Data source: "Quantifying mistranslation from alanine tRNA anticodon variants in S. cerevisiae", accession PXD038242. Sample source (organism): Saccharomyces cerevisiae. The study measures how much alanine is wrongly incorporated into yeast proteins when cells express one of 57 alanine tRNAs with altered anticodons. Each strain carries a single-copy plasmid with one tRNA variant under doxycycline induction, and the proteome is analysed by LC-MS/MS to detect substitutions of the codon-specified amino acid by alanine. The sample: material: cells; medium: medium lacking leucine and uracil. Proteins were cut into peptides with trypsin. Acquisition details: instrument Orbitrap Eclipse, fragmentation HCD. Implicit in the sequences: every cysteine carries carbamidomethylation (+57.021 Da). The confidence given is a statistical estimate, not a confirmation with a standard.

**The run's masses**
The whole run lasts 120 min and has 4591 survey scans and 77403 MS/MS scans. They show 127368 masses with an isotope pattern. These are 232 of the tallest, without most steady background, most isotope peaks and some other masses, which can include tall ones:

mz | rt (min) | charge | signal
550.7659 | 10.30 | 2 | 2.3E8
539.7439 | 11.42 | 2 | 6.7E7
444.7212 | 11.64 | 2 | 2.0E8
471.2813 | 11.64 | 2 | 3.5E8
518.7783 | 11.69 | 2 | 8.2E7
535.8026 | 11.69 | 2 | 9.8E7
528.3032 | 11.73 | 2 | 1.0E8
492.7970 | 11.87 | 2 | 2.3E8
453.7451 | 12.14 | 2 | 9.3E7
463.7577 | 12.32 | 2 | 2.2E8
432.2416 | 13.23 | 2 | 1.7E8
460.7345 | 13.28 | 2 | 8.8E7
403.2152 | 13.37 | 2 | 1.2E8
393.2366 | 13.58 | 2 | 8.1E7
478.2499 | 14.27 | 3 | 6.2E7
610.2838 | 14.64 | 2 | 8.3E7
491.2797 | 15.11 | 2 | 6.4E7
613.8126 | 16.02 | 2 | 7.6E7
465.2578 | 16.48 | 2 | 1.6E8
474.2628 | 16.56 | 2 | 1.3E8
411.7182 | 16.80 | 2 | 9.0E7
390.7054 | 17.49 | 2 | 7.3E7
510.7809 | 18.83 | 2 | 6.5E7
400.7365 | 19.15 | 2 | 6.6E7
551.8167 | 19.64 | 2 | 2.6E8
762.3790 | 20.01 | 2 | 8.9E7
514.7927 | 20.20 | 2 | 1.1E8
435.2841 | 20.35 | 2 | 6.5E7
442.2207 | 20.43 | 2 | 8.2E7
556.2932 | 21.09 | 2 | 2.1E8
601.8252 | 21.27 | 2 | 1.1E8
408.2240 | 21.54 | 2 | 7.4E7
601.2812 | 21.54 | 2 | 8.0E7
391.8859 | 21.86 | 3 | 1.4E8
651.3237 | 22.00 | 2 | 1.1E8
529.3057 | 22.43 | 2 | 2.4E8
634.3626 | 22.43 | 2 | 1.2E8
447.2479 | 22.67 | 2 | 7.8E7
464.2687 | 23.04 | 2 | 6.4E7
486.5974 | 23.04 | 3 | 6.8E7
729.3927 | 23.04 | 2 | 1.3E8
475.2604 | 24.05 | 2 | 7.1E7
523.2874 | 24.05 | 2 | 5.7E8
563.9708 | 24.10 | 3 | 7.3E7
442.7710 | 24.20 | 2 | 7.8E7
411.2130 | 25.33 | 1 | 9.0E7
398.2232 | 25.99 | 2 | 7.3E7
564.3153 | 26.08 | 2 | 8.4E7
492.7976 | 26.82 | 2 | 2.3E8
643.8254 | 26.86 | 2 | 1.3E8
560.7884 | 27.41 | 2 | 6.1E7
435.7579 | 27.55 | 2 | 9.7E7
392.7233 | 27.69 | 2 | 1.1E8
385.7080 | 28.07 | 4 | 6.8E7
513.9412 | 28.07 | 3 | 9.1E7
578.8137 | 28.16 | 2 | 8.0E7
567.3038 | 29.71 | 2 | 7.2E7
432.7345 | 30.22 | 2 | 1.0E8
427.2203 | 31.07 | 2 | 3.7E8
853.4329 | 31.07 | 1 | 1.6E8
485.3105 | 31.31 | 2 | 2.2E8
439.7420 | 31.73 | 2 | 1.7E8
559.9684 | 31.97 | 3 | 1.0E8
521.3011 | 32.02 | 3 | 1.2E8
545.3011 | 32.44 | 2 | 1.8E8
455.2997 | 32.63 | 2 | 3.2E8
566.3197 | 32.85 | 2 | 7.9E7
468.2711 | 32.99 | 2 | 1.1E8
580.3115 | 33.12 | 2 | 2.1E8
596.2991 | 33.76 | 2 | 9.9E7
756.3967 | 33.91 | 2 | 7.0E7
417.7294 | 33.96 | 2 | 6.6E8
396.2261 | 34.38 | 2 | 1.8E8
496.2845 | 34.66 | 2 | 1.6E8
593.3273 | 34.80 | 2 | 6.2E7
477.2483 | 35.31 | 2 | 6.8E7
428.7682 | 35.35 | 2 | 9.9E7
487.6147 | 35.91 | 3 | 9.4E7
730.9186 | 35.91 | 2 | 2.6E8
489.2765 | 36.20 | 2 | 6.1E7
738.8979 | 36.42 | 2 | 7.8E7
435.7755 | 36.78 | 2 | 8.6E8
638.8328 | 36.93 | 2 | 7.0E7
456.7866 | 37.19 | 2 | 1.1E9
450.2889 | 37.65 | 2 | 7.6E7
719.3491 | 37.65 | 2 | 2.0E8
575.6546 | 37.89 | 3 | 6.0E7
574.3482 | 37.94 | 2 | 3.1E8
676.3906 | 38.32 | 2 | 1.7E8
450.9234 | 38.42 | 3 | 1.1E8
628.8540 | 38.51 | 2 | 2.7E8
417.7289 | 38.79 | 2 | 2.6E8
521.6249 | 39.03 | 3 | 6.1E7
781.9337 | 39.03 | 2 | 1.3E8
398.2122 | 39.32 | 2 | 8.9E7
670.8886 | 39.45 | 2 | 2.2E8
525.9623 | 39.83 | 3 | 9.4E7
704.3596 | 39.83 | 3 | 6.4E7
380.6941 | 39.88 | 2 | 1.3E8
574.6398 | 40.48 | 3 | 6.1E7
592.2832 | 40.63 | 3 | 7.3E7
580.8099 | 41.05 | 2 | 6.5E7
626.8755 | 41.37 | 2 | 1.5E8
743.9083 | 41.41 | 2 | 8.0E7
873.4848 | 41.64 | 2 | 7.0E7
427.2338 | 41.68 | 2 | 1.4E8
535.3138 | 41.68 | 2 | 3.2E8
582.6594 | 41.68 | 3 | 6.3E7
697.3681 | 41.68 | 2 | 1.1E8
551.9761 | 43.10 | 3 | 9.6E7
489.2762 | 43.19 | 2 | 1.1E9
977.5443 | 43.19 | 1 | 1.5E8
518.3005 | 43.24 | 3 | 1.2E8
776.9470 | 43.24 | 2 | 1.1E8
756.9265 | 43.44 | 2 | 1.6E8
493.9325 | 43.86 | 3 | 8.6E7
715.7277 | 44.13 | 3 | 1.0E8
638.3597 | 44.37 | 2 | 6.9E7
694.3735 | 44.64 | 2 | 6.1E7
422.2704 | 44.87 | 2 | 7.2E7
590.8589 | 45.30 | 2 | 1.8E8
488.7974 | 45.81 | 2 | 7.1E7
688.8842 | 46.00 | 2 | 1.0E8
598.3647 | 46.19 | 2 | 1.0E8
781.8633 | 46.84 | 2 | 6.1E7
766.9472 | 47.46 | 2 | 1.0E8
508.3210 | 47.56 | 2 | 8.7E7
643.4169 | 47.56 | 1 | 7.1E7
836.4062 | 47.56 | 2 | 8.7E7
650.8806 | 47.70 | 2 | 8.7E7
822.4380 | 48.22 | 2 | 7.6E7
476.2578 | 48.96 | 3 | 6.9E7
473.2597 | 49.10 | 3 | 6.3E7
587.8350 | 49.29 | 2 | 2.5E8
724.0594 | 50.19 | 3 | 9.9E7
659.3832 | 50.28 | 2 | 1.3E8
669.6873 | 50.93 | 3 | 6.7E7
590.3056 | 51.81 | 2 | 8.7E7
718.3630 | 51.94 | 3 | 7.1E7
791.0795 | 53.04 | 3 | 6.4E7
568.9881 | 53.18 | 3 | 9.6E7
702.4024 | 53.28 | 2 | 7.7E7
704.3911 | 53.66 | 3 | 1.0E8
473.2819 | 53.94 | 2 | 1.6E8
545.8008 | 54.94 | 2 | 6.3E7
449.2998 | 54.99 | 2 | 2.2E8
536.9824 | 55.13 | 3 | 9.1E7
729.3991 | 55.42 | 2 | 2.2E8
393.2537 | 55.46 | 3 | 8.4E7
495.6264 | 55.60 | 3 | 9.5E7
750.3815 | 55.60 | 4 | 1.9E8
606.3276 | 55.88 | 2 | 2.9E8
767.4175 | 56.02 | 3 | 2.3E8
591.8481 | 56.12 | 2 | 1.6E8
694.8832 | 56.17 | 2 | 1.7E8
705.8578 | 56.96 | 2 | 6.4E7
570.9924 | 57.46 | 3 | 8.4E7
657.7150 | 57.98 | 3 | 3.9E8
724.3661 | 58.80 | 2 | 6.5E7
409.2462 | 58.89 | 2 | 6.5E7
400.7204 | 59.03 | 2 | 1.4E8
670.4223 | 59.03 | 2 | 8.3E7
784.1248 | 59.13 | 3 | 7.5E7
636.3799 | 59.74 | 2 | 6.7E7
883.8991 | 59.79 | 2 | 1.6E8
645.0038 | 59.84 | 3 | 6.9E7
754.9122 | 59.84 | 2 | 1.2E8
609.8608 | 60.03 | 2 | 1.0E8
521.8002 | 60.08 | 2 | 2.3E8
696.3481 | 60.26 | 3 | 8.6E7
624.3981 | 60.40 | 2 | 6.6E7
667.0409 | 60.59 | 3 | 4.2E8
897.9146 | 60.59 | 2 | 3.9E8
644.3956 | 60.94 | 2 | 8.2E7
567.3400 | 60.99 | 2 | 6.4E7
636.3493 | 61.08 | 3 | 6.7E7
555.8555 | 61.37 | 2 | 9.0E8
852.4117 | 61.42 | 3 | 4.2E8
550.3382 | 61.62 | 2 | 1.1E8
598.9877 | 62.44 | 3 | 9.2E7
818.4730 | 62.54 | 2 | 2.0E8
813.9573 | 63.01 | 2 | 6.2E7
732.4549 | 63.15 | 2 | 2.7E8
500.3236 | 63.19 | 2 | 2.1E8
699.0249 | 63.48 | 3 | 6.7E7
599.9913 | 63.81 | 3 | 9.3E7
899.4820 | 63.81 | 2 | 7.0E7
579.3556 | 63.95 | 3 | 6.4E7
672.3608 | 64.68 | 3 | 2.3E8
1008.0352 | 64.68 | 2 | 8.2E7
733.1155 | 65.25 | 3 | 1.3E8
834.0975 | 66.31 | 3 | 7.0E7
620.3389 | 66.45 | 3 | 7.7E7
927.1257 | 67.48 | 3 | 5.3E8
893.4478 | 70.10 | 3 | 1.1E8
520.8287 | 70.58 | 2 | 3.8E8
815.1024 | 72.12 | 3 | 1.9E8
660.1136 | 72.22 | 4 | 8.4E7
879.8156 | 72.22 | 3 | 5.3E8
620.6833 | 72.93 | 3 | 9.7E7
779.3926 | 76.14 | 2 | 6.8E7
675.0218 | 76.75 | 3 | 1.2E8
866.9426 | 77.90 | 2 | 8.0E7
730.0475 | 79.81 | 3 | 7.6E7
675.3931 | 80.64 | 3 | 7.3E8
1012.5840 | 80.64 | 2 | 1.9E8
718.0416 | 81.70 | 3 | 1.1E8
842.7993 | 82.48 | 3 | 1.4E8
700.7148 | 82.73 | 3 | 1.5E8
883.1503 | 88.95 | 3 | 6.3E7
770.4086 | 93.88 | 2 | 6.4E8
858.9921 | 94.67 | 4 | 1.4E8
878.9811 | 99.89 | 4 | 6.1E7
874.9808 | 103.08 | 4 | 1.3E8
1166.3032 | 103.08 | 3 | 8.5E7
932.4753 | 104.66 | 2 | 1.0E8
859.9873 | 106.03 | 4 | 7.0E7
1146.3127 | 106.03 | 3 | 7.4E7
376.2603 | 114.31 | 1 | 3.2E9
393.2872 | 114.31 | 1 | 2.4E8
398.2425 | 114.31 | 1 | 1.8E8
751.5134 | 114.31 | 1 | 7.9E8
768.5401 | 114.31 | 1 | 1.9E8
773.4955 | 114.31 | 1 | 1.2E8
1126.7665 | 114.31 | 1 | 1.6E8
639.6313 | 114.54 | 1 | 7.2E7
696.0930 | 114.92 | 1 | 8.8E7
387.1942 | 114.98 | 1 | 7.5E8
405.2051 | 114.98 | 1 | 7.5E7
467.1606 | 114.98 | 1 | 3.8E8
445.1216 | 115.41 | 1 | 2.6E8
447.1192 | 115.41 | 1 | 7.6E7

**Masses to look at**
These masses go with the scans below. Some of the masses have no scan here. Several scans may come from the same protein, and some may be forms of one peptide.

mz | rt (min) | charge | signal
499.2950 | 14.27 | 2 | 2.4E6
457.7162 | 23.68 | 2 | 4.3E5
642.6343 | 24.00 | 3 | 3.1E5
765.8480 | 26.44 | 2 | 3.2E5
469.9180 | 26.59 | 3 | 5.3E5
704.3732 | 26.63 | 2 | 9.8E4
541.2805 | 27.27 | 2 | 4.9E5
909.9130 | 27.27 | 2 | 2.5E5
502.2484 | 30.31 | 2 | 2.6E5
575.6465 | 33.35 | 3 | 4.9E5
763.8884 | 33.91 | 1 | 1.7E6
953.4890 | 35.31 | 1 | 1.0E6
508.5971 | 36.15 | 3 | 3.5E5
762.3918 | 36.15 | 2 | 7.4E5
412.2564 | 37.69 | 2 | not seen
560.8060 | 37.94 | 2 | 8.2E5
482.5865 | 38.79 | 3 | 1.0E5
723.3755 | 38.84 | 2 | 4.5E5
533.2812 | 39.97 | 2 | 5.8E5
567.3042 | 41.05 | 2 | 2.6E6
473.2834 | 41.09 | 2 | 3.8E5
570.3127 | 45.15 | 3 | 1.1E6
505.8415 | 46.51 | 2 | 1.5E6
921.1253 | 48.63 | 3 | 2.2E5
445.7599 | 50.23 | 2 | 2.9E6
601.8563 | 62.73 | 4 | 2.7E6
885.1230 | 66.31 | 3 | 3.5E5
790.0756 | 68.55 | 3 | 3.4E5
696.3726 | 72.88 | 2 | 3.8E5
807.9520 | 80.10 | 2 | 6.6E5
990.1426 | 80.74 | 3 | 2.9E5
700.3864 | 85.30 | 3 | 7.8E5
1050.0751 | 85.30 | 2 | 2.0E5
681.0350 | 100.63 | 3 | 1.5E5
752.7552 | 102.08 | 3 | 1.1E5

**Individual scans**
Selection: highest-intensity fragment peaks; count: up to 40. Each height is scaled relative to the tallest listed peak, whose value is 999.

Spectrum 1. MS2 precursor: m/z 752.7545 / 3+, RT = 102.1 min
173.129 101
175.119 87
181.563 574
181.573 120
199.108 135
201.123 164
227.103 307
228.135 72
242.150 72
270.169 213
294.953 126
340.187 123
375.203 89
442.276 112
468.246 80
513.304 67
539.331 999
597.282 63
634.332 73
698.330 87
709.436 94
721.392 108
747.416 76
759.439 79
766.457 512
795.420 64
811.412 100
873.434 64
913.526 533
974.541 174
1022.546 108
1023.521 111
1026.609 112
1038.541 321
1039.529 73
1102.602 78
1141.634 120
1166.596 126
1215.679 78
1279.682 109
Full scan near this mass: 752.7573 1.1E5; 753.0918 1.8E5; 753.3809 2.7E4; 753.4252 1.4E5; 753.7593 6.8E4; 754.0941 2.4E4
Peak assignments: 175.119 is y(1) +R | 442.276 is y(3) +PK[Acetyl] | 539.331 is y(4) +P | 270.169 is y(4)^2 | 709.436 is y(5) +K[Acetyl] | 766.457 is y(6) +G | 913.526 is y(7) +F | 1026.609 is y(8) +I | 1141.634 is y(9) +D | 201.123 is b(2) +TV | 513.304 is b(5) +LQA | 759.439 is b(7) +FV | 173.129 is a(2) | 228.135 is internal NL | 242.150 is internal LQ | 375.203 is internal FGK[Acetyl]
Interpretation: TVLQAFVENLDIFGK[Acetyl]PPK[Acetyl]R (high)
From: Sulfite reductase [NADPH] flavoprotein component (MET10, P39692)

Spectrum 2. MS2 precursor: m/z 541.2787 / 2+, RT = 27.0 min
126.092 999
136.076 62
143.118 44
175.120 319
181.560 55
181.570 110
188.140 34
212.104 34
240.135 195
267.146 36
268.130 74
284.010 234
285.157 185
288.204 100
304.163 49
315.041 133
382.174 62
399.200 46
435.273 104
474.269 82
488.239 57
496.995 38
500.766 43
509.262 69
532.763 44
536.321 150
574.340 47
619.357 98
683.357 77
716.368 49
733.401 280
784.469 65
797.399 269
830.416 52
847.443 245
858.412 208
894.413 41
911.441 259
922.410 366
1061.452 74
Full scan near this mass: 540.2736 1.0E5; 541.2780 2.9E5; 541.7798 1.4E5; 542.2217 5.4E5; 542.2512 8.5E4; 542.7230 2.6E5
Peak assignments: 175.120 is y(1) +R | 288.204 is y(2) +I | 435.273 is y(3) +F | 536.321 is y(4) +T | 683.357 is y(5) +M[Oxidation] | 797.399 is y(6) +N | 911.441 is y(7) +N | 285.157 is b(2) +K[Acetyl]N | 399.200 is b(3) +N | 619.357 is y(5)-CH4SO | 733.401 is y(6)-CH4SO | 847.443 is y(7)-CH4SO | 894.413 is y(7)-NH3 | 267.146 is b(2)-H2O | 268.130 is b(2)-NH3 | 382.174 is b(3)-NH3 | 143.118 is a(1) | 532.763 is precursor-NH3^2 | 126.092 is imm K(ac)-NH3
Interpretation: K[Acetyl]NNM[Oxidation]TFIR (high)
From: Ribosome biogenesis protein RPF2 (RPF2, P36160)

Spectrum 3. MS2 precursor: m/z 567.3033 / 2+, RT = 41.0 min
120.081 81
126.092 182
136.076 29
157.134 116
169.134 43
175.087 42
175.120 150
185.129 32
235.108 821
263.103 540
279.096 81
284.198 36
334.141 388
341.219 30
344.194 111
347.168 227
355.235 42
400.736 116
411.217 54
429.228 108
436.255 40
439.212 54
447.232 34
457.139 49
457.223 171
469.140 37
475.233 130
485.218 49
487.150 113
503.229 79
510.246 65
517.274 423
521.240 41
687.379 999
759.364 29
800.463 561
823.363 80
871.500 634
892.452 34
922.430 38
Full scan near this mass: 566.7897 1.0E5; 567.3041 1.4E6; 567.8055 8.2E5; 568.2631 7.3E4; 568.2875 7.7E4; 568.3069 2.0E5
Peak assignments: 175.120 is y(1) +R | 347.168 is y(3) +GD | 517.274 is y(4) +K[Acetyl] | 687.379 is y(5) +K[Acetyl] | 344.194 is y(5)^2 | 800.463 is y(6) +I | 400.736 is y(6)^2 | 871.500 is y(7) +A | 436.255 is y(7)^2 | 263.103 is b(2) +DF | 334.141 is b(3) +A | 235.108 is a(2) | 157.134 is internal AI-CO | 185.129 is internal AI | 284.198 is internal IK[Acetyl] | 341.219 is internal K[Acetyl]K[Acetyl] | 355.235 is internal AIK[Acetyl] | 120.081 is imm F | 126.092 is imm K(ac)-NH3
Interpretation: DFAIK[Acetyl]K[Acetyl]GDR (high)
From: Deoxyuridine 5'-triphosphate nucleotidohydrolase (DUT1, P33317)

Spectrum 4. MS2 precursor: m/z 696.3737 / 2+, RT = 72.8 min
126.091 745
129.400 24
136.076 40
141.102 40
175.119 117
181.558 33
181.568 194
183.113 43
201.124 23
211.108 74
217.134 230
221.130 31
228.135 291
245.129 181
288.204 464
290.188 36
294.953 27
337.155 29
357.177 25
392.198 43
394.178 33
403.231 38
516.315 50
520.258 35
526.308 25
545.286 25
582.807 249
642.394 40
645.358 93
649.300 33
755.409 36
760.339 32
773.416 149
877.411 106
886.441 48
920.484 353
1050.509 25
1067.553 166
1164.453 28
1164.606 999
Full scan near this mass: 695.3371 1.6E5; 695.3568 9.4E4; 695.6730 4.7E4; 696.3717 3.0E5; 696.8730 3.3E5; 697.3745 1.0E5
Peak assignments: 175.119 is y(1) +R | 288.204 is y(2) +I | 403.231 is y(3) +D | 516.315 is y(4) +L | 645.358 is y(5) +E | 773.416 is y(6) +Q | 920.484 is y(7) +F | 1067.553 is y(8) +F | 1164.606 is y(9) +P | 582.807 is y(9)^2 | 228.135 is b(2) +GK[Acetyl] | 755.409 is y(6)-H2O | 211.108 is b(2)-NH3 | 217.134 is internal PF-CO | 245.129 is internal PF | 392.198 is internal PFF | 520.258 is internal PFFQ | 649.300 is internal PFFQE | 126.091 is imm K(ac)-NH3
Interpretation: GK[Acetyl]PFFQELDIR (very high)
From: Sulfite reductase [NADPH] flavoprotein component (MET10, P39692)

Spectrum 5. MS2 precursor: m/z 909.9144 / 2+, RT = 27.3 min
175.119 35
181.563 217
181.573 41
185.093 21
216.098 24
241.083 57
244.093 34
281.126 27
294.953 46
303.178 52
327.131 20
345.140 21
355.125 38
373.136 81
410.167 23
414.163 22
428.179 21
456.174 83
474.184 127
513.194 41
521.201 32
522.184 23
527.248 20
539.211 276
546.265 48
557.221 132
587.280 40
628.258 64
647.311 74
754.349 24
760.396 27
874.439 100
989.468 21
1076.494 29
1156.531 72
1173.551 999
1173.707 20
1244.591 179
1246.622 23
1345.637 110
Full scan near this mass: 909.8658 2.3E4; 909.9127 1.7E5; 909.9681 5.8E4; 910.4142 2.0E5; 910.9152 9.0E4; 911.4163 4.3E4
Peak assignments: 175.119 is y(1) +R | 303.178 is y(2) +Q | 546.265 is y(4) +NE | 647.311 is y(5) +T | 760.396 is y(6) +I | 874.439 is y(7) +N | 989.468 is y(8) +D | 1076.494 is y(9) +S | 1173.551 is y(10) +P | 587.280 is y(10)^2 | 1244.591 is y(11) +A | 1345.637 is y(12) +T | 373.136 is b(3) +[Acetyl]-SEN | 474.184 is b(4) +T | 1156.531 is y(10)-NH3 | 241.083 is b(2)-H2O | 355.125 is b(3)-H2O | 456.174 is b(4)-H2O | 557.221 is b(5)-H2O | 628.258 is b(6)-H2O | 345.140 is a(3) | 185.093 is internal PS | 216.098 is internal NT | 244.093 is internal EN | 414.163 is internal PSDN | 527.248 is internal PSDNI
Interpretation: [Acetyl]-SENTTAPSDNITNEQR (very high)
From: Suppressor of mar1-1 protein (SUM1, P46676)

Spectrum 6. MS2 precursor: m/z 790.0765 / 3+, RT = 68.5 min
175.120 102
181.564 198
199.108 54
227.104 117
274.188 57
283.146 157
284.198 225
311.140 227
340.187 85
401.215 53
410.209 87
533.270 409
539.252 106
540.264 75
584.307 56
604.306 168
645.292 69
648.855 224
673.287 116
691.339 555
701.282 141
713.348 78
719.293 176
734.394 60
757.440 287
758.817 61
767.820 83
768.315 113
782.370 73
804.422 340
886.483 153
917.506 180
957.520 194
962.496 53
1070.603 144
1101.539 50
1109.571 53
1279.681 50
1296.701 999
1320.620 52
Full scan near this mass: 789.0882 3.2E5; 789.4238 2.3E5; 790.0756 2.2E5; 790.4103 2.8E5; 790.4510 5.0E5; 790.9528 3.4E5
Peak assignments: 175.120 is y(1) +R | 533.270 is y(5) | 604.306 is y(6) +A | 691.339 is y(7) +S | 804.422 is y(8) +L | 917.506 is y(9) +L | 311.140 is b(2) +YF | 410.209 is b(3) +V | 539.252 is b(4) +E | 1320.620 is b(11)-H2O | 283.146 is a(2) | 584.307 is internal PSTK[Acetyl]Q | 713.348 is internal PSTK[Acetyl]QE
Interpretation: YFVEPSTK[Acetyl]QESLLLSAPSSSR (high)
From: Suppressor of mar1-1 protein (SUM1, P46676)

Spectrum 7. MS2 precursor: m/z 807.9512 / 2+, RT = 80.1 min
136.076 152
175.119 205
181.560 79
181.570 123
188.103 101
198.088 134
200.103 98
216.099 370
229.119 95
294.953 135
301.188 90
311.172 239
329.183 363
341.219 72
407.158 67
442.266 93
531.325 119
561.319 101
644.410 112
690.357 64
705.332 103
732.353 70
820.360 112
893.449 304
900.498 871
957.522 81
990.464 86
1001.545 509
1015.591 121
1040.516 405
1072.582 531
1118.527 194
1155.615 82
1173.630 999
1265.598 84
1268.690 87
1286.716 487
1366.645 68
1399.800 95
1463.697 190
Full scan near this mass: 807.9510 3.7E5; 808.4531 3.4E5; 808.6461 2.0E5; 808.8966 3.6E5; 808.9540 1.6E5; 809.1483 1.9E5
Peak assignments: 175.119 is y(1) +R | 561.319 is y(4) +LIC | 690.357 is y(5) +E | 900.498 is y(7) +PI | 1001.545 is y(8) +T | 1072.582 is y(9) +A | 1173.630 is y(10) +T | 1286.716 is y(11) +L | 1399.800 is y(12) +L | 216.099 is b(2) +NT | 329.183 is b(3) +L | 442.266 is b(4) +L | 1155.615 is y(10)-H2O | 198.088 is b(2)-H2O | 311.172 is b(3)-H2O | 188.103 is a(2) | 301.188 is a(3)
Interpretation: NTLLTATPIELICR (very high)
From: Suppressor of mar1-1 protein (SUM1, P46676)

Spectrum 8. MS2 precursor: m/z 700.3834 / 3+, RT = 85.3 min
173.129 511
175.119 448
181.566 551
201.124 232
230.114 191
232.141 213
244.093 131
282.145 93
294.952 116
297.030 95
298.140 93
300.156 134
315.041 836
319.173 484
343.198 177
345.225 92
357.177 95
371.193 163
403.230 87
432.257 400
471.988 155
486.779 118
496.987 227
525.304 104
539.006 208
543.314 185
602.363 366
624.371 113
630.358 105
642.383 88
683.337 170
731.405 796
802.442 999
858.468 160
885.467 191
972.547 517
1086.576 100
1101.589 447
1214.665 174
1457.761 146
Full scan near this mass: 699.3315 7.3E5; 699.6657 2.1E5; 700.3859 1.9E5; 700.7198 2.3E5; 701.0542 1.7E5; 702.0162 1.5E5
Peak assignments: 175.119 is y(1) +R | 232.141 is y(2) +G | 319.173 is y(3) +S | 432.257 is y(4) +L | 602.363 is y(5) +K[Acetyl] | 731.405 is y(6) +E | 802.442 is y(7) +A | 972.547 is y(8) +K[Acetyl] | 486.779 is y(8)^2 | 1101.589 is y(9) +E | 1214.665 is y(10) +L | 1457.761 is y(12) +NE | 201.124 is b(2) +TV | 543.314 is b(5) +TQL | 642.383 is b(6) +V | 885.467 is b(8) +NE | 525.304 is b(5)-H2O | 624.371 is b(6)-H2O | 173.129 is a(2) | 230.114 is internal TQ | 244.093 is internal NE | 282.145 is internal EK[Acetyl]-H2O | 300.156 is internal EK[Acetyl] | 343.198 is internal TQL | 357.177 is internal NEL | 371.193 is internal EK[Acetyl]A
Interpretation: TVTQLVNELEK[Acetyl]AEK[Acetyl]LSGR (high)
From: tRNA ligase (TRL1, P09880)

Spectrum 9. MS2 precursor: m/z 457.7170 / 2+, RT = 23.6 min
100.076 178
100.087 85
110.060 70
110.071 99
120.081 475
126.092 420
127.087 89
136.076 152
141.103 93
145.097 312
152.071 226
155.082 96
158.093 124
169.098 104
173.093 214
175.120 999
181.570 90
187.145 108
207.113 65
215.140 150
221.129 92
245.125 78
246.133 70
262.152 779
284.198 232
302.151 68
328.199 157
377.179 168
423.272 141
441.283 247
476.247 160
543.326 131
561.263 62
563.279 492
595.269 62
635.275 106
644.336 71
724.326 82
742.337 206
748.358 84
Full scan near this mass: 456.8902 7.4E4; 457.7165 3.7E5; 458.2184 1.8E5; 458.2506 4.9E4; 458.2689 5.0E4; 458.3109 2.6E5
Peak assignments: no assignments
Interpretation: not identified

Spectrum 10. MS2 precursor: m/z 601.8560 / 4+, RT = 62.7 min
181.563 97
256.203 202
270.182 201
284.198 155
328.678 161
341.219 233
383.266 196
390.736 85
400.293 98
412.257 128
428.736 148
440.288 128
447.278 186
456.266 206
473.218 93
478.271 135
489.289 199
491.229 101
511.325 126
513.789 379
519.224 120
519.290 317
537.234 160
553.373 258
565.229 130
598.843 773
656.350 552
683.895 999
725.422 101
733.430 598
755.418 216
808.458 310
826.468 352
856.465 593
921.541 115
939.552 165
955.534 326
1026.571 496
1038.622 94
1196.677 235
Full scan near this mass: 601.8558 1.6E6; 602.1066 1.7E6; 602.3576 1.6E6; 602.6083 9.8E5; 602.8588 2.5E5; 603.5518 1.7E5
Peak assignments: no assignments
Interpretation: unassigned

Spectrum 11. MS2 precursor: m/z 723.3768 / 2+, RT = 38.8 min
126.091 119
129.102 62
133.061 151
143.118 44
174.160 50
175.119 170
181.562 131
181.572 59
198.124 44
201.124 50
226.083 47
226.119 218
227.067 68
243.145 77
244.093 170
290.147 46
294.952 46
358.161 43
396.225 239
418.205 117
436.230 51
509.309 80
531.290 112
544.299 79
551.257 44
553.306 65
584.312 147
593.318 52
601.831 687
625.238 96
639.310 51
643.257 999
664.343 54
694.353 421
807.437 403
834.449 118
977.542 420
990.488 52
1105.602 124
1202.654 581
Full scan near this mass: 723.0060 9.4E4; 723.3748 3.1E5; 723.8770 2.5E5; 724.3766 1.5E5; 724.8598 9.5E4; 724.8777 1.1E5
Peak assignments: 175.119 is y(1) +R | 290.147 is y(2) +D | 418.205 is y(3) +Q | 531.290 is y(4) +I | 694.353 is y(5) +Y | 807.437 is y(6) +I | 977.542 is y(7) +K[Acetyl] | 1105.602 is y(8) +Q | 553.306 is y(8)^2 | 1202.654 is y(9) +P | 601.831 is y(9)^2 | 244.093 is b(2) +DQ | 639.310 is b(5) +PQK[Acetyl] | 544.299 is y(8)-H2O^2 | 593.318 is y(9)-NH3^2 | 226.083 is b(2)-H2O | 227.067 is b(2)-NH3 | 198.124 is internal QP-CO | 226.119 is internal QP | 396.225 is internal PQK[Acetyl] | 509.309 is internal PQK[Acetyl]I | 126.091 is imm K(ac)-NH3 | 143.118 is imm K(ac)
Interpretation: DQPQK[Acetyl]IYIQDR (very high)
From: Sulfite reductase [NADPH] flavoprotein component (MET10, P39692)

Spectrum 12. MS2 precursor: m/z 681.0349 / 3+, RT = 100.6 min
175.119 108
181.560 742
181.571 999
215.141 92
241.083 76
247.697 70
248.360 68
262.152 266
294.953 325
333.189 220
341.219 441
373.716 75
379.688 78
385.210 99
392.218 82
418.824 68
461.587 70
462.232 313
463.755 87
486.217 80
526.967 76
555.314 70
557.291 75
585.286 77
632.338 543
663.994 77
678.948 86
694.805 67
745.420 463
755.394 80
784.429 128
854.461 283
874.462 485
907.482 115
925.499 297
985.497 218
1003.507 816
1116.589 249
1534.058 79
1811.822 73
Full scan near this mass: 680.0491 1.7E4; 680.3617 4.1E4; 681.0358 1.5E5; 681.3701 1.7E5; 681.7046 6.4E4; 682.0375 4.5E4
Peak assignments: 175.119 is y(1) +R | 262.152 is y(2) +S | 333.189 is y(3) +A | 462.232 is y(4) +E | 632.338 is y(5) +K[Acetyl] | 745.420 is y(6) +L | 874.462 is y(7) +E | 1003.507 is y(8) +E | 1116.589 is y(9) +I | 341.219 is b(3) +GIK[Acetyl] | 555.314 is b(5) +VD | 392.218 is b(7)^2 +LD | 854.461 is b(8) +A | 925.499 is b(9) +A | 985.497 is y(8)-H2O | 907.482 is b(9)-H2O | 385.210 is internal K[Acetyl]VD
Interpretation: GIK[Acetyl]VDLDAAIEELK[Acetyl]EASR (high)
From: Sulfite reductase [NADPH] flavoprotein component (MET10, P39692)

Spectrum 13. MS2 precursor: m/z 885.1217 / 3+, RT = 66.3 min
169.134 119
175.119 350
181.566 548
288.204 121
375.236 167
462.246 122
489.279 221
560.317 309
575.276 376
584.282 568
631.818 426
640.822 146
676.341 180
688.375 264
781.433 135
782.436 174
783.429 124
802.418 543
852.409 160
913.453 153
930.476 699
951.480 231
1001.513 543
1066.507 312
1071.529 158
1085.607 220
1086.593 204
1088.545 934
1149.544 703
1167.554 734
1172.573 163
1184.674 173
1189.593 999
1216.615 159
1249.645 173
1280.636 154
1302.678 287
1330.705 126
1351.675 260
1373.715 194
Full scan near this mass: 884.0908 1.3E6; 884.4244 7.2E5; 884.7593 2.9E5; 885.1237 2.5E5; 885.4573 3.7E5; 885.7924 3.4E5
Peak assignments: 175.119 is y(1) +R | 288.204 is y(2) +L | 375.236 is y(3) +S | 489.279 is y(4) +N | 560.317 is y(5) +A | 688.375 is y(6) +Q | 802.418 is y(7) +N | 930.476 is y(8) +Q | 1001.513 is y(9) +A | 1088.545 is y(10) +S | 1189.593 is y(11) +T | 1302.678 is y(12) +L | 1373.715 is y(13) +A | 852.409 is b(8) | 951.480 is b(9) +V | 1066.507 is b(10) +D | 1167.554 is b(11) +T | 584.282 is b(11)^2 | 1280.636 is b(12) +L | 640.822 is b(12)^2 | 1351.675 is b(13) +A | 676.341 is b(13)^2 | 913.453 is y(8)-NH3 | 1071.529 is y(10)-NH3 | 1172.573 is y(11)-NH3 | 1149.544 is b(11)-H2O | 575.276 is b(11)-H2O^2 | 631.818 is b(12)-H2O^2
Interpretation: [Acetyl]-LPSGPKDDVDTLALTSAQNQANSLR (moderate); or LPSGPK[Acetyl]DDVDTLALTSAQNQANSLR (very low)
The fragments leave the site open.
From: Suppressor of mar1-1 protein (SUM1, P46676)

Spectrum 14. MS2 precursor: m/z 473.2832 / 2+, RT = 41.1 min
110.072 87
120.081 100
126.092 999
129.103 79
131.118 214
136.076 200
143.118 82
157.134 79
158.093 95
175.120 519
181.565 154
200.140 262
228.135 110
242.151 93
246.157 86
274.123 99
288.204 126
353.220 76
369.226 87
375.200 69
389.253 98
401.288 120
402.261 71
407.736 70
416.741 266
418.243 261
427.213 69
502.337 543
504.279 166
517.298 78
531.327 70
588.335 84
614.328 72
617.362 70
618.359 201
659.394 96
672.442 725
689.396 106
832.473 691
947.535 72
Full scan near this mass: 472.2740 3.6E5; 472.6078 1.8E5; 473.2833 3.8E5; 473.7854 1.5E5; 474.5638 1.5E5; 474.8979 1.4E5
Peak assignments: 175.120 is y(1) +R | 288.204 is y(2) +L | 401.288 is y(3) +L | 502.337 is y(4) +T | 672.442 is y(5) +K[Acetyl] | 832.473 is y(6) +C | 416.741 is y(6)^2 | 274.123 is b(2) +LC | 158.093 is y(1)-NH3 | 407.736 is y(6)-H2O^2 | 126.092 is imm K(ac)-NH3 | 143.118 is imm K(ac)
Interpretation: LCK[Acetyl]TLLR (very high)
From: Sphingoid long chain base kinase 4 (LCB4, Q12246) (or a close relative)

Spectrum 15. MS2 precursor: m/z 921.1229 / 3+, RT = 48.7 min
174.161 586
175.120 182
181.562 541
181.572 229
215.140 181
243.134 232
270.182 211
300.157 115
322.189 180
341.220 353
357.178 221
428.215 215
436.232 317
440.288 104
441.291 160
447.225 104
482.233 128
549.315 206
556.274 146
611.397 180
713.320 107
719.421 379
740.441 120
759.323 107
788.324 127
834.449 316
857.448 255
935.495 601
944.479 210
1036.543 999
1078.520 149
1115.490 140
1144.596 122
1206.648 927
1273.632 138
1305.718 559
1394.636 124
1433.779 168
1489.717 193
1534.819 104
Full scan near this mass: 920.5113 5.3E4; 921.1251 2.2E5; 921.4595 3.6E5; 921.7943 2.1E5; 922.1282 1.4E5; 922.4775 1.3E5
Peak assignments: 175.120 is y(1) +R | 322.189 is y(2) +F | 436.232 is y(3) +N | 549.315 is y(4) +L | 719.421 is y(5) +K[Acetyl] | 834.449 is y(6) +D | 935.495 is y(7) +T | 1036.543 is y(8) +T | 1206.648 is y(9) +K[Acetyl] | 1305.718 is y(10) +V | 1433.779 is y(11) +Q | 1534.819 is y(12) +T | 243.134 is b(2) +IE | 357.178 is b(3) +N | 428.215 is b(4) +A | 556.274 is b(5) +Q | 215.140 is a(2) | 270.182 is internal VK[Acetyl]
Interpretation: IENAQGSGNNQNTQVK[Acetyl]TTDK[Acetyl]LNFR (high)
From: tRNA ligase (TRL1, P09880)

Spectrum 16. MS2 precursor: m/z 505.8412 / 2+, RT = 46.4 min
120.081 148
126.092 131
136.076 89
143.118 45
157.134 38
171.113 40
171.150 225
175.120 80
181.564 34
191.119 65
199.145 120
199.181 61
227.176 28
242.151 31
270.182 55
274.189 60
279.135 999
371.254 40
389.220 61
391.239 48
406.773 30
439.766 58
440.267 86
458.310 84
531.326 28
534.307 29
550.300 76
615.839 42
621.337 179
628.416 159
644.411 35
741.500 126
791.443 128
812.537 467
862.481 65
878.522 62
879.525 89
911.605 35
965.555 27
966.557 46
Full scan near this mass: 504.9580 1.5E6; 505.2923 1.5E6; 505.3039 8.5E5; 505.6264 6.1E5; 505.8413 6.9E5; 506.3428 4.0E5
Peak assignments: 175.120 is y(1) +R | 458.310 is y(3) +K[Acetyl]L | 628.416 is y(5) +GL | 741.500 is y(6) +L | 371.254 is y(6)^2 | 270.182 is b(3) +LVG | 126.092 is imm K(ac)-NH3 | 143.118 is imm K(ac)
Interpretation: LVGLGLK[Acetyl]LR (low)
From: Suppressor of mar1-1 protein (SUM1, P46676), if the peptide is right

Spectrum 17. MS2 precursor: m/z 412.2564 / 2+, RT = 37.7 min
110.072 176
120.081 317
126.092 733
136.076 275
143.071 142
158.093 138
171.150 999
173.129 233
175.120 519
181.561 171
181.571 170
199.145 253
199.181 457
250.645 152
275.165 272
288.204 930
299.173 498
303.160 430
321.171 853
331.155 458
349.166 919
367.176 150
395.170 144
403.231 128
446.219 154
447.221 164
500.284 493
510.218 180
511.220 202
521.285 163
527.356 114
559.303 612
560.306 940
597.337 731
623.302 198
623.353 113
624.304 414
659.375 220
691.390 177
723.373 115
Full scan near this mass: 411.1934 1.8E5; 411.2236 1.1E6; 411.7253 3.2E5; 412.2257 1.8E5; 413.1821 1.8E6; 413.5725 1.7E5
Peak assignments: 175.120 is y(1) +R | 288.204 is y(2) +I | 403.231 is y(3) +D | 500.284 is y(4) +P | 250.645 is y(4)^2 | 597.337 is y(5) +P | 299.173 is y(5)^2 | 158.093 is y(1)-NH3 | 199.181 is a(2)
Interpretation: IIPPDIR (high)
From: Suppressor of mar1-1 protein (SUM1, P46676)

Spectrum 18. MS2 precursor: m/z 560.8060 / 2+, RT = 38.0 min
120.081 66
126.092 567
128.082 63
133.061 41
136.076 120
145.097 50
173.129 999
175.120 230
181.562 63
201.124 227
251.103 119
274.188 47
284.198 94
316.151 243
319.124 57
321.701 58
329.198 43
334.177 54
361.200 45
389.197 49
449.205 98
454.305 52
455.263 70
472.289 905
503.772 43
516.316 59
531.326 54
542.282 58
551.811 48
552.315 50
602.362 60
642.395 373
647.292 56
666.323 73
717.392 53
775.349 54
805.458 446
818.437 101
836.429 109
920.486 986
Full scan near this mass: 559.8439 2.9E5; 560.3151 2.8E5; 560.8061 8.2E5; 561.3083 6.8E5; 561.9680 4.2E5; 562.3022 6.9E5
Peak assignments: 175.120 is y(1) +R | 274.188 is y(2) +V | 472.289 is y(4) +PT | 642.395 is y(5) +K[Acetyl] | 321.701 is y(5)^2 | 805.458 is y(6) +Y | 920.486 is y(7) +D | 201.124 is b(2) +SL | 316.151 is b(3) +D | 455.263 is y(4)-NH3 | 173.129 is a(2) | 334.177 is internal YK[Acetyl] | 449.205 is internal DYK[Acetyl] | 126.092 is imm K(ac)-NH3 | 136.076 is imm Y
Interpretation: SLDYK[Acetyl]PTVR (very high)
From: tRNA ligase (TRL1, P09880)

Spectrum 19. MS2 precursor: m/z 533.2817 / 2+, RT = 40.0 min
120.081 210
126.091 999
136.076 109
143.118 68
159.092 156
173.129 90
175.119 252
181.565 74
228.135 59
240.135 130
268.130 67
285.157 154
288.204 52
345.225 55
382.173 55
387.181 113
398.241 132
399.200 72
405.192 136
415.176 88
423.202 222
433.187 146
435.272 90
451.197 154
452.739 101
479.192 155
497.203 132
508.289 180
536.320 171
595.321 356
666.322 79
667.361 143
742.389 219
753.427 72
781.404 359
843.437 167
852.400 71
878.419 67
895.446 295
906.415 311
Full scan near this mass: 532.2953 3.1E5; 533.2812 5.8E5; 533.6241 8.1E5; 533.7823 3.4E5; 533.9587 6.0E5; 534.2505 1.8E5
Compared with scan 2, this peptide measures about 15.99 Da lighter. Recurring here: scan 2's b(2), b(3), y(1), y(2), y(3) and y(4). Moved by the same mass: scan 2's y(5) to 667.361, y(6) to 781.404, y(7) to 895.446.
Peak assignments: 175.119 is y(1) +R | 288.204 is y(2) +I | 435.272 is y(3) +F | 536.320 is y(4) +T | 667.361 is y(5) +M | 781.404 is y(6) +N | 895.446 is y(7) +N | 285.157 is b(2) +K[Acetyl]N | 399.200 is b(3) +N | 878.419 is y(7)-NH3 | 268.130 is b(2)-NH3 | 382.173 is b(3)-NH3 | 143.118 is a(1) | 120.081 is imm F | 126.091 is imm K(ac)-NH3
Interpretation: K[Acetyl]NNMTFIR (very high)
From: Ribosome biogenesis protein RPF2 (RPF2, P36160)

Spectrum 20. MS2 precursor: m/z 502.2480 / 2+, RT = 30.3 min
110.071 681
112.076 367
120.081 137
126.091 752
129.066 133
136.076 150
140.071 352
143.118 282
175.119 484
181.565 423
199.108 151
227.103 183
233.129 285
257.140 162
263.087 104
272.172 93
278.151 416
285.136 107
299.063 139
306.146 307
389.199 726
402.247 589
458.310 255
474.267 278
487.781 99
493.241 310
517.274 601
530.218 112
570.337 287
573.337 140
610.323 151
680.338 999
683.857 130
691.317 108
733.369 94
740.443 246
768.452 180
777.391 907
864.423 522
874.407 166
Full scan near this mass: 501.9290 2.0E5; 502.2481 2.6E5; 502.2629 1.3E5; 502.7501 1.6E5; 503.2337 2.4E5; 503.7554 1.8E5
Peak assignments: 175.119 is y(1) +R | 402.247 is y(3) +GK[Acetyl] | 517.274 is y(4) +D | 680.338 is y(5) +Y | 777.391 is y(6) +P | 389.199 is y(6)^2 | 864.423 is y(7) +S | 140.071 is b(1) +[Acetyl]-P | 227.103 is b(2) +S | 306.146 is b(3)-H2O | 112.076 is a(1) | 199.108 is a(2) | 493.241 is precursor-H2O^2 | 126.091 is imm K(ac)-NH3 | 136.076 is imm Y | 143.118 is imm K(ac)
Interpretation: [Acetyl]-PSPYDGK[Acetyl]R (very high)
From: tRNA ligase (TRL1, P09880)

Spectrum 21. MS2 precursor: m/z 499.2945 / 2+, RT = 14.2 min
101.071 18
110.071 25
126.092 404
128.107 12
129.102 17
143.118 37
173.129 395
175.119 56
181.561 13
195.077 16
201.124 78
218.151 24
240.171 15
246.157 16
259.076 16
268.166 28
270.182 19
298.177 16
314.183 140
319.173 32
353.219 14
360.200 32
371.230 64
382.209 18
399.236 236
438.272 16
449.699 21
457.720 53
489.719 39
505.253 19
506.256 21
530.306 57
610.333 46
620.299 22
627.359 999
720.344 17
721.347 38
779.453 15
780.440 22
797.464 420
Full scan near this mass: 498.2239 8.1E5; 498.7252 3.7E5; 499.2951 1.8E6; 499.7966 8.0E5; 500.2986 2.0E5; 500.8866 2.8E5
Peak assignments: 175.119 is y(1) +R | 246.157 is y(2) +A | 360.200 is y(3) +N | 530.306 is y(4) +K[Acetyl] | 627.359 is y(5) +P | 314.183 is y(5)^2 | 797.464 is y(6) +K[Acetyl] | 399.236 is y(6)^2 | 201.124 is b(2) +TV | 371.230 is b(3) +K[Acetyl] | 610.333 is y(5)-NH3 | 780.440 is y(6)-NH3 | 353.219 is b(3)-H2O | 173.129 is a(2) | 240.171 is internal K[Acetyl]P-CO | 268.166 is internal K[Acetyl]P | 270.182 is internal VK[Acetyl] | 382.209 is internal PK[Acetyl]N | 438.272 is internal K[Acetyl]PK[Acetyl] | 126.092 is imm K(ac)-NH3 | 143.118 is imm K(ac)
Interpretation: TVK[Acetyl]PK[Acetyl]NAR (high)
From: Ribosome biogenesis protein RPF2 (RPF2, P36160)

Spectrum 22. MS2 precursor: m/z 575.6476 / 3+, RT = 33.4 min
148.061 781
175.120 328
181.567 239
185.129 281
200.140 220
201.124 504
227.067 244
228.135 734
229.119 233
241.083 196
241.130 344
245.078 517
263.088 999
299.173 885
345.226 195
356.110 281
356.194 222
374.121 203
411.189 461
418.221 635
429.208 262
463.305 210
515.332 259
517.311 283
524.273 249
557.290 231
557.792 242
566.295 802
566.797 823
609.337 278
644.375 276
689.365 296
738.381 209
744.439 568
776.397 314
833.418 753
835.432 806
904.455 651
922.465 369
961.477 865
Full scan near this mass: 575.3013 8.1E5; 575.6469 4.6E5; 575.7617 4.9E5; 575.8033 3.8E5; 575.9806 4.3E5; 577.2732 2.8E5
Peak assignments: 175.120 is y(1) +R | 517.311 is y(4) +LQT | 744.439 is y(6) +GK[Acetyl]
Interpretation: IHM[Oxidation]GK[Acetyl]QDLGK[Acetyl]LQTR (very low)
From: Ribosome biogenesis protein RPF2 (RPF2, P36160), if the peptide is right

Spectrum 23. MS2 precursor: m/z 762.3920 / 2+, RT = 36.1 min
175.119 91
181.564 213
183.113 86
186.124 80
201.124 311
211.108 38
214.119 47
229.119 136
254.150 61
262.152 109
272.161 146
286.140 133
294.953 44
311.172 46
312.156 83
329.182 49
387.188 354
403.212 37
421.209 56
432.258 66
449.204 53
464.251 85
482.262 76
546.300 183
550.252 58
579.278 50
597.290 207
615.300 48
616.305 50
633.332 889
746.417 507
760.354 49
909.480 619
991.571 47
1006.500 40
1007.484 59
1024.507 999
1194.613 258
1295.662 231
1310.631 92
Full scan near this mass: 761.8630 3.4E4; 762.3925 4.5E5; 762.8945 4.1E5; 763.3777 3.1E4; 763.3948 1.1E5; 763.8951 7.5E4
Peak assignments: 175.119 is y(1) +R | 262.152 is y(2) +S | 432.258 is y(3) +K[Acetyl] | 546.300 is y(4) +N | 633.332 is y(5) +S | 746.417 is y(6) +I | 909.480 is y(7) +Y | 1024.507 is y(8) +D | 1194.613 is y(9) +K[Acetyl] | 1295.662 is y(10) +T | 229.119 is b(2) +EV | 615.300 is b(5) +TK[Acetyl]D | 616.305 is y(5)-NH3 | 1006.500 is y(8)-H2O | 1007.484 is y(8)-NH3 | 211.108 is b(2)-H2O | 312.156 is b(3)-H2O | 482.262 is b(4)-H2O | 597.290 is b(5)-H2O | 760.354 is b(6)-H2O | 201.124 is a(2) | 254.150 is internal TK[Acetyl]-H2O | 272.161 is internal TK[Acetyl] | 286.140 is internal K[Acetyl]D | 387.188 is internal TK[Acetyl]D | 449.204 is internal K[Acetyl]DY | 550.252 is internal TK[Acetyl]DY
Interpretation: EVTK[Acetyl]DYISNK[Acetyl]SR (high)
From: tRNA ligase (TRL1, P09880)

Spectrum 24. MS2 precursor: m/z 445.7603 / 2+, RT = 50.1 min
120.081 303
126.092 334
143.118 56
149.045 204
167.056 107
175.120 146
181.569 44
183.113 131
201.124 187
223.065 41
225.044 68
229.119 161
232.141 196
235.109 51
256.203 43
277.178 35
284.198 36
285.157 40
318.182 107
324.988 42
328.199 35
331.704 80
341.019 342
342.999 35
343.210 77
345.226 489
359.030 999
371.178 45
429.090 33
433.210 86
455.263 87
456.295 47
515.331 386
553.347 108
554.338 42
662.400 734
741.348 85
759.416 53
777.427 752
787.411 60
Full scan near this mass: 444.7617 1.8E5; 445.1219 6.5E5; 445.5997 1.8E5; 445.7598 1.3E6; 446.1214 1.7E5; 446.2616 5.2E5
Peak assignments: 175.120 is y(1) +R | 232.141 is y(2) +G | 345.226 is y(3) +I | 515.331 is y(4) +K[Acetyl] | 662.400 is y(5) +F | 331.704 is y(5)^2 | 777.427 is y(6) +D | 229.119 is b(2) +LD | 328.199 is y(3)-NH3 | 759.416 is y(6)-H2O | 201.124 is a(2) | 256.203 is internal K[Acetyl]I-CO | 284.198 is internal K[Acetyl]I | 318.182 is internal FK[Acetyl] | 433.210 is internal DFK[Acetyl] | 120.081 is imm F | 126.092 is imm K(ac)-NH3 | 143.118 is imm K(ac)
Interpretation: LDFK[Acetyl]IGR (very high)
From: Ribosome biogenesis protein RPF2 (RPF2, P36160)

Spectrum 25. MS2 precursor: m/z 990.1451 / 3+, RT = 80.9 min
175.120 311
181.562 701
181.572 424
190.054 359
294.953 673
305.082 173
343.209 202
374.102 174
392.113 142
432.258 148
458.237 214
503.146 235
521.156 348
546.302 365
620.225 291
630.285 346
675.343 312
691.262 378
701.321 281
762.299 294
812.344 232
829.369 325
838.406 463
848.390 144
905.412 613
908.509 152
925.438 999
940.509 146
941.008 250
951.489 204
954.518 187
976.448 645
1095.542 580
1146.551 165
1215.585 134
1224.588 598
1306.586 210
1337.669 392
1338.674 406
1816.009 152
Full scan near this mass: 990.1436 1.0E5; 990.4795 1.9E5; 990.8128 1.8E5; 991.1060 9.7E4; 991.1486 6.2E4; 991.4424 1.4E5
Peak assignments: 175.120 is y(1) +R | 432.258 is y(3) +SK[Acetyl] | 546.302 is y(4) +N | 675.343 is y(5) +E | 838.406 is y(6) +Y | 925.438 is y(7) +S | 1095.542 is y(8) +K[Acetyl] | 1224.588 is y(9) +E | 1337.669 is y(10) +L | 829.369 is b(8) | 812.344 is b(8)-NH3 | 1338.674 is y(10) 13C
Interpretation: ANTGEENISSGTVEEILEK[Acetyl]SYENSK[Acetyl]R (low)
From: Sphingoid long chain base kinase 4 (LCB4, Q12246), if the peptide is right

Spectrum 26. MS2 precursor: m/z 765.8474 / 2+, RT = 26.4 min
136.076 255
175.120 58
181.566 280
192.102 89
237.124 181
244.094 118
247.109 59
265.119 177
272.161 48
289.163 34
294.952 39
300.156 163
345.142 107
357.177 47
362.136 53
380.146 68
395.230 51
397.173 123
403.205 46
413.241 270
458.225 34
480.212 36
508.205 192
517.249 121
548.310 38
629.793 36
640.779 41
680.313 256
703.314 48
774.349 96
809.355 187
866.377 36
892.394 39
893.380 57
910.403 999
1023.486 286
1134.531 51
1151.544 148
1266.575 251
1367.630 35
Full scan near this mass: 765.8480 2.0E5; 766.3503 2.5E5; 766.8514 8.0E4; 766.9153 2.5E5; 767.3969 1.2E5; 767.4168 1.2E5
Peak assignments: 175.120 is y(1) +R | 289.163 is y(2) +N | 403.205 is y(3) +N | 517.249 is y(4) +N | 680.313 is y(5) +Y | 809.355 is y(6) +E | 910.403 is y(7) +T | 1023.486 is y(8) +I | 1151.544 is y(9) +Q | 1266.575 is y(10) +D | 1367.630 is y(11) +T | 265.119 is b(2) +YT | 380.146 is b(3) +D | 508.205 is b(4) +Q | 892.394 is y(7)-H2O | 893.380 is y(7)-NH3 | 247.109 is b(2)-H2O | 362.136 is b(3)-H2O | 237.124 is a(2) | 480.212 is a(4) | 244.094 is internal DQ | 345.142 is internal TDQ | 357.177 is internal DQI | 458.225 is internal TDQI | 136.076 is imm Y
Interpretation: YTDQITEYNNNR (very high)
From: tRNA ligase (TRL1, P09880)

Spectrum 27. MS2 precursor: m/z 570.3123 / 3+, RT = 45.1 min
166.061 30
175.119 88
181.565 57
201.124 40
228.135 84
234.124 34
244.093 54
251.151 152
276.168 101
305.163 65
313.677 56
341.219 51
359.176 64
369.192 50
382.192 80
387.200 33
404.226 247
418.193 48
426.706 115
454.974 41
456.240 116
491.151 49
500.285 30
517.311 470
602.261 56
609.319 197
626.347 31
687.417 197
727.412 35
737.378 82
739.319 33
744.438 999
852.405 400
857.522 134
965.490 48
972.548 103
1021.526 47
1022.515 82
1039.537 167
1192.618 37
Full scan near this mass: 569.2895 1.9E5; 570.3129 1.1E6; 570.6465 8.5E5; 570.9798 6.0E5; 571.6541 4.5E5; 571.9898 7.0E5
Peak assignments: 175.119 is y(1) +R | 276.168 is y(2) +T | 404.226 is y(3) +Q | 517.311 is y(4) +L | 687.417 is y(5) +K[Acetyl] | 744.438 is y(6) +G | 857.522 is y(7) +L | 972.548 is y(8) +D | 251.151 is b(2) +IH | 382.192 is b(3) +M | 609.319 is b(5) +GK[Acetyl] | 305.163 is b(5)^2 | 737.378 is b(6) +Q | 369.192 is b(6)^2 | 852.405 is b(7) +D | 426.706 is b(7)^2 | 965.490 is b(8) +L | 1022.515 is b(9) +G | 1192.618 is b(10) +K[Acetyl] | 387.200 is y(3)-NH3 | 500.285 is y(4)-NH3 | 727.412 is y(6)-NH3 | 418.193 is b(7)-NH3^2 | 228.135 is internal GK[Acetyl] | 244.093 is internal QD | 341.219 is internal LGK[Acetyl] | 359.176 is internal MGK[Acetyl]
Interpretation: IHMGK[Acetyl]QDLGK[Acetyl]LQTR (high)
From: Ribosome biogenesis protein RPF2 (RPF2, P36160)

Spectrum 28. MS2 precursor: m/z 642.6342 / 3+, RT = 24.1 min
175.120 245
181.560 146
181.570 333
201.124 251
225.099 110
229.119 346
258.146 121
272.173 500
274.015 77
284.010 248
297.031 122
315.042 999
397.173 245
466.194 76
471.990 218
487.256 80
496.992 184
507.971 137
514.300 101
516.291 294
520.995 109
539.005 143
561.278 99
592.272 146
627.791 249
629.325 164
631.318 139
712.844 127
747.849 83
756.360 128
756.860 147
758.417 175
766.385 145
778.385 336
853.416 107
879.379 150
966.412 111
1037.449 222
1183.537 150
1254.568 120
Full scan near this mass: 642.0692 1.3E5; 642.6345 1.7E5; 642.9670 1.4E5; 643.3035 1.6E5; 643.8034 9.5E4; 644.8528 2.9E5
Peak assignments: 175.120 is y(1) +R | 272.173 is y(2) +P | 514.300 is y(4) +LE | 629.325 is y(5) +D | 766.385 is y(6) +H | 853.416 is y(7) +S | 1183.537 is y(10) +SNE | 592.272 is y(10)^2 | 1254.568 is y(11) +A | 627.791 is y(11)^2 | 712.844 is y(12)^2 +K[Acetyl] | 756.360 is y(13)^2 +S | 561.278 is y(14)^3 +K[Acetyl] | 747.849 is y(13)-NH3^2 | 397.173 is b(3)-H2O | 756.860 is y(13)^2 13C
Interpretation: EDK[Acetyl]SK[Acetyl]ASNESHDLEPR (high)
From: RNA polymerase II transcriptional coactivator SUB1 (SUB1, P54000)

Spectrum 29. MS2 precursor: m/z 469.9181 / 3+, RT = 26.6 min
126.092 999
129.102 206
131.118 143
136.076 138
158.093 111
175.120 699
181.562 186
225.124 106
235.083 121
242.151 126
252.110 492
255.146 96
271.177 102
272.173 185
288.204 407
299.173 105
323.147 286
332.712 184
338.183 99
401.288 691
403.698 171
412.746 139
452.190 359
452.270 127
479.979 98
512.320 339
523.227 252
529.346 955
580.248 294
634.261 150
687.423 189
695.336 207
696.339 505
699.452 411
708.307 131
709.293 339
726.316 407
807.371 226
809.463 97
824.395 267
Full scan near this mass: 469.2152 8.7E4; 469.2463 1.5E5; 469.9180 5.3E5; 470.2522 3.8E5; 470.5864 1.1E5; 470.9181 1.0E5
Peak assignments: 175.120 is y(1) +R | 288.204 is y(2) +L | 401.288 is y(3) +L | 529.346 is y(4) +Q | 699.452 is y(5) +K[Acetyl] | 252.110 is b(2) +NH | 323.147 is b(3) +A | 452.190 is b(4) +E | 523.227 is b(5) +A | 580.248 is b(6) +G | 709.293 is b(7) +E | 158.093 is y(1)-NH3 | 271.177 is y(2)-NH3 | 512.320 is y(4)-NH3 | 235.083 is b(2)-NH3 | 242.151 is internal QL | 299.173 is internal K[Acetyl]Q | 126.092 is imm K(ac)-NH3
Interpretation: NHAEAGEK[Acetyl]QLLR (very high)
From: tRNA ligase (TRL1, P09880)

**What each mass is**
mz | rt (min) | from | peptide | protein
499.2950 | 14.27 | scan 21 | TVK[Acetyl]PK[Acetyl]NAR | RPF2
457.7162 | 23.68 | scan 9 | unknown | -
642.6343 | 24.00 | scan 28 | EDK[Acetyl]SK[Acetyl]ASNESHDLEPR | SUB1
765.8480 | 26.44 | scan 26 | YTDQITEYNNNR | TRL1
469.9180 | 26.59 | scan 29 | NHAEAGEK[Acetyl]QLLR | TRL1
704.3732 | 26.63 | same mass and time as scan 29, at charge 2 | NHAEAGEK[Acetyl]QLLR | TRL1
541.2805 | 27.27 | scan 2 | K[Acetyl]NNM[Oxidation]TFIR | RPF2
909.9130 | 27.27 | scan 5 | [Acetyl]-SENTTAPSDNITNEQR | SUM1
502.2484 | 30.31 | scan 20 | [Acetyl]-PSPYDGK[Acetyl]R | TRL1
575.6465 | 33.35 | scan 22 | IHM[Oxidation]GK[Acetyl]QDLGK[Acetyl]LQTR (only a guess) | RPF2, if the peptide is right
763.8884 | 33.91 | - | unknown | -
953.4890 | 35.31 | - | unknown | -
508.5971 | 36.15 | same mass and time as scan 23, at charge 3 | EVTK[Acetyl]DYISNK[Acetyl]SR | TRL1
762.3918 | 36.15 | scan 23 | EVTK[Acetyl]DYISNK[Acetyl]SR | TRL1
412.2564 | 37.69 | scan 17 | IIPPDIR | SUM1
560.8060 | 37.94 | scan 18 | SLDYK[Acetyl]PTVR | TRL1
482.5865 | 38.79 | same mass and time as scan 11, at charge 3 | DQPQK[Acetyl]IYIQDR | MET10
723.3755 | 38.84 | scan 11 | DQPQK[Acetyl]IYIQDR | MET10
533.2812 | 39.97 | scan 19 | K[Acetyl]NNMTFIR | RPF2
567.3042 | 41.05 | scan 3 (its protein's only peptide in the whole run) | DFAIK[Acetyl]K[Acetyl]GDR | DUT1 (rests on one peptide)
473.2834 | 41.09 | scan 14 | LCK[Acetyl]TLLR | LCB4 (or a close relative)
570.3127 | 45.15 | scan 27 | IHMGK[Acetyl]QDLGK[Acetyl]LQTR | RPF2
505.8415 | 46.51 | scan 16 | LVGLGLK[Acetyl]LR (uncertain) | SUM1, if the peptide is right
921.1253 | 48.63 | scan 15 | IENAQGSGNNQNTQVK[Acetyl]TTDK[Acetyl]LNFR | TRL1
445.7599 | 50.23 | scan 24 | LDFK[Acetyl]IGR | RPF2
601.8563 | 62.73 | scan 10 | unknown | -
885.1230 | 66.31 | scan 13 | [Acetyl]-LPSGPKDDVDTLALTSAQNQANSLR (site uncertain) | SUM1
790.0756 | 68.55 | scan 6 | YFVEPSTK[Acetyl]QESLLLSAPSSSR | SUM1
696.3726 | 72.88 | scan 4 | GK[Acetyl]PFFQELDIR | MET10
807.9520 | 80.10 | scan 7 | NTLLTATPIELICR | SUM1
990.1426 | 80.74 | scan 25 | ANTGEENISSGTVEEILEK[Acetyl]SYENSK[Acetyl]R (only a guess) | LCB4, if the peptide is right
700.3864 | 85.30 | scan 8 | TVTQLVNELEK[Acetyl]AEK[Acetyl]LSGR | TRL1
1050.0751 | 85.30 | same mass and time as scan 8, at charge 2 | TVTQLVNELEK[Acetyl]AEK[Acetyl]LSGR | TRL1
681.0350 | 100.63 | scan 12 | GIK[Acetyl]VDLDAAIEELK[Acetyl]EASR | MET10
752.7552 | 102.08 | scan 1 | TVLQAFVENLDIFGK[Acetyl]PPK[Acetyl]R | MET10

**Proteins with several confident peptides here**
- Scans 1, 4, 11 and 12: 4 peptides of Sulfite reductase [NADPH] flavoprotein component (MET10, P39692). These scans cover residues 69-79, 731-749, 955-965 and 1012-1029 of its 1035 residues.
- Scans 2, 19, 21, 24 and 27: 4 peptides of Ribosome biogenesis protein RPF2 (RPF2, P36160). These scans cover residues 4-11, 97-104, 230-236 and 275-288 of its 344 residues. Scan 22 may belong here too.
- Scans 5, 6, 7, 13 and 17: 5 peptides of Suppressor of mar1-1 protein (SUM1, P46676). These scans cover residues 2-42, 261-281, 811-824 and 1056-1062 of its 1062 residues. Scan 16 may belong here too.
- Scans 8, 15, 18, 20, 23, 26 and 29: 7 peptides of tRNA ligase (TRL1, P09880). These scans cover residues 2-27, 147-158, 299-310, 601-609 and 698-733 of its 827 residues.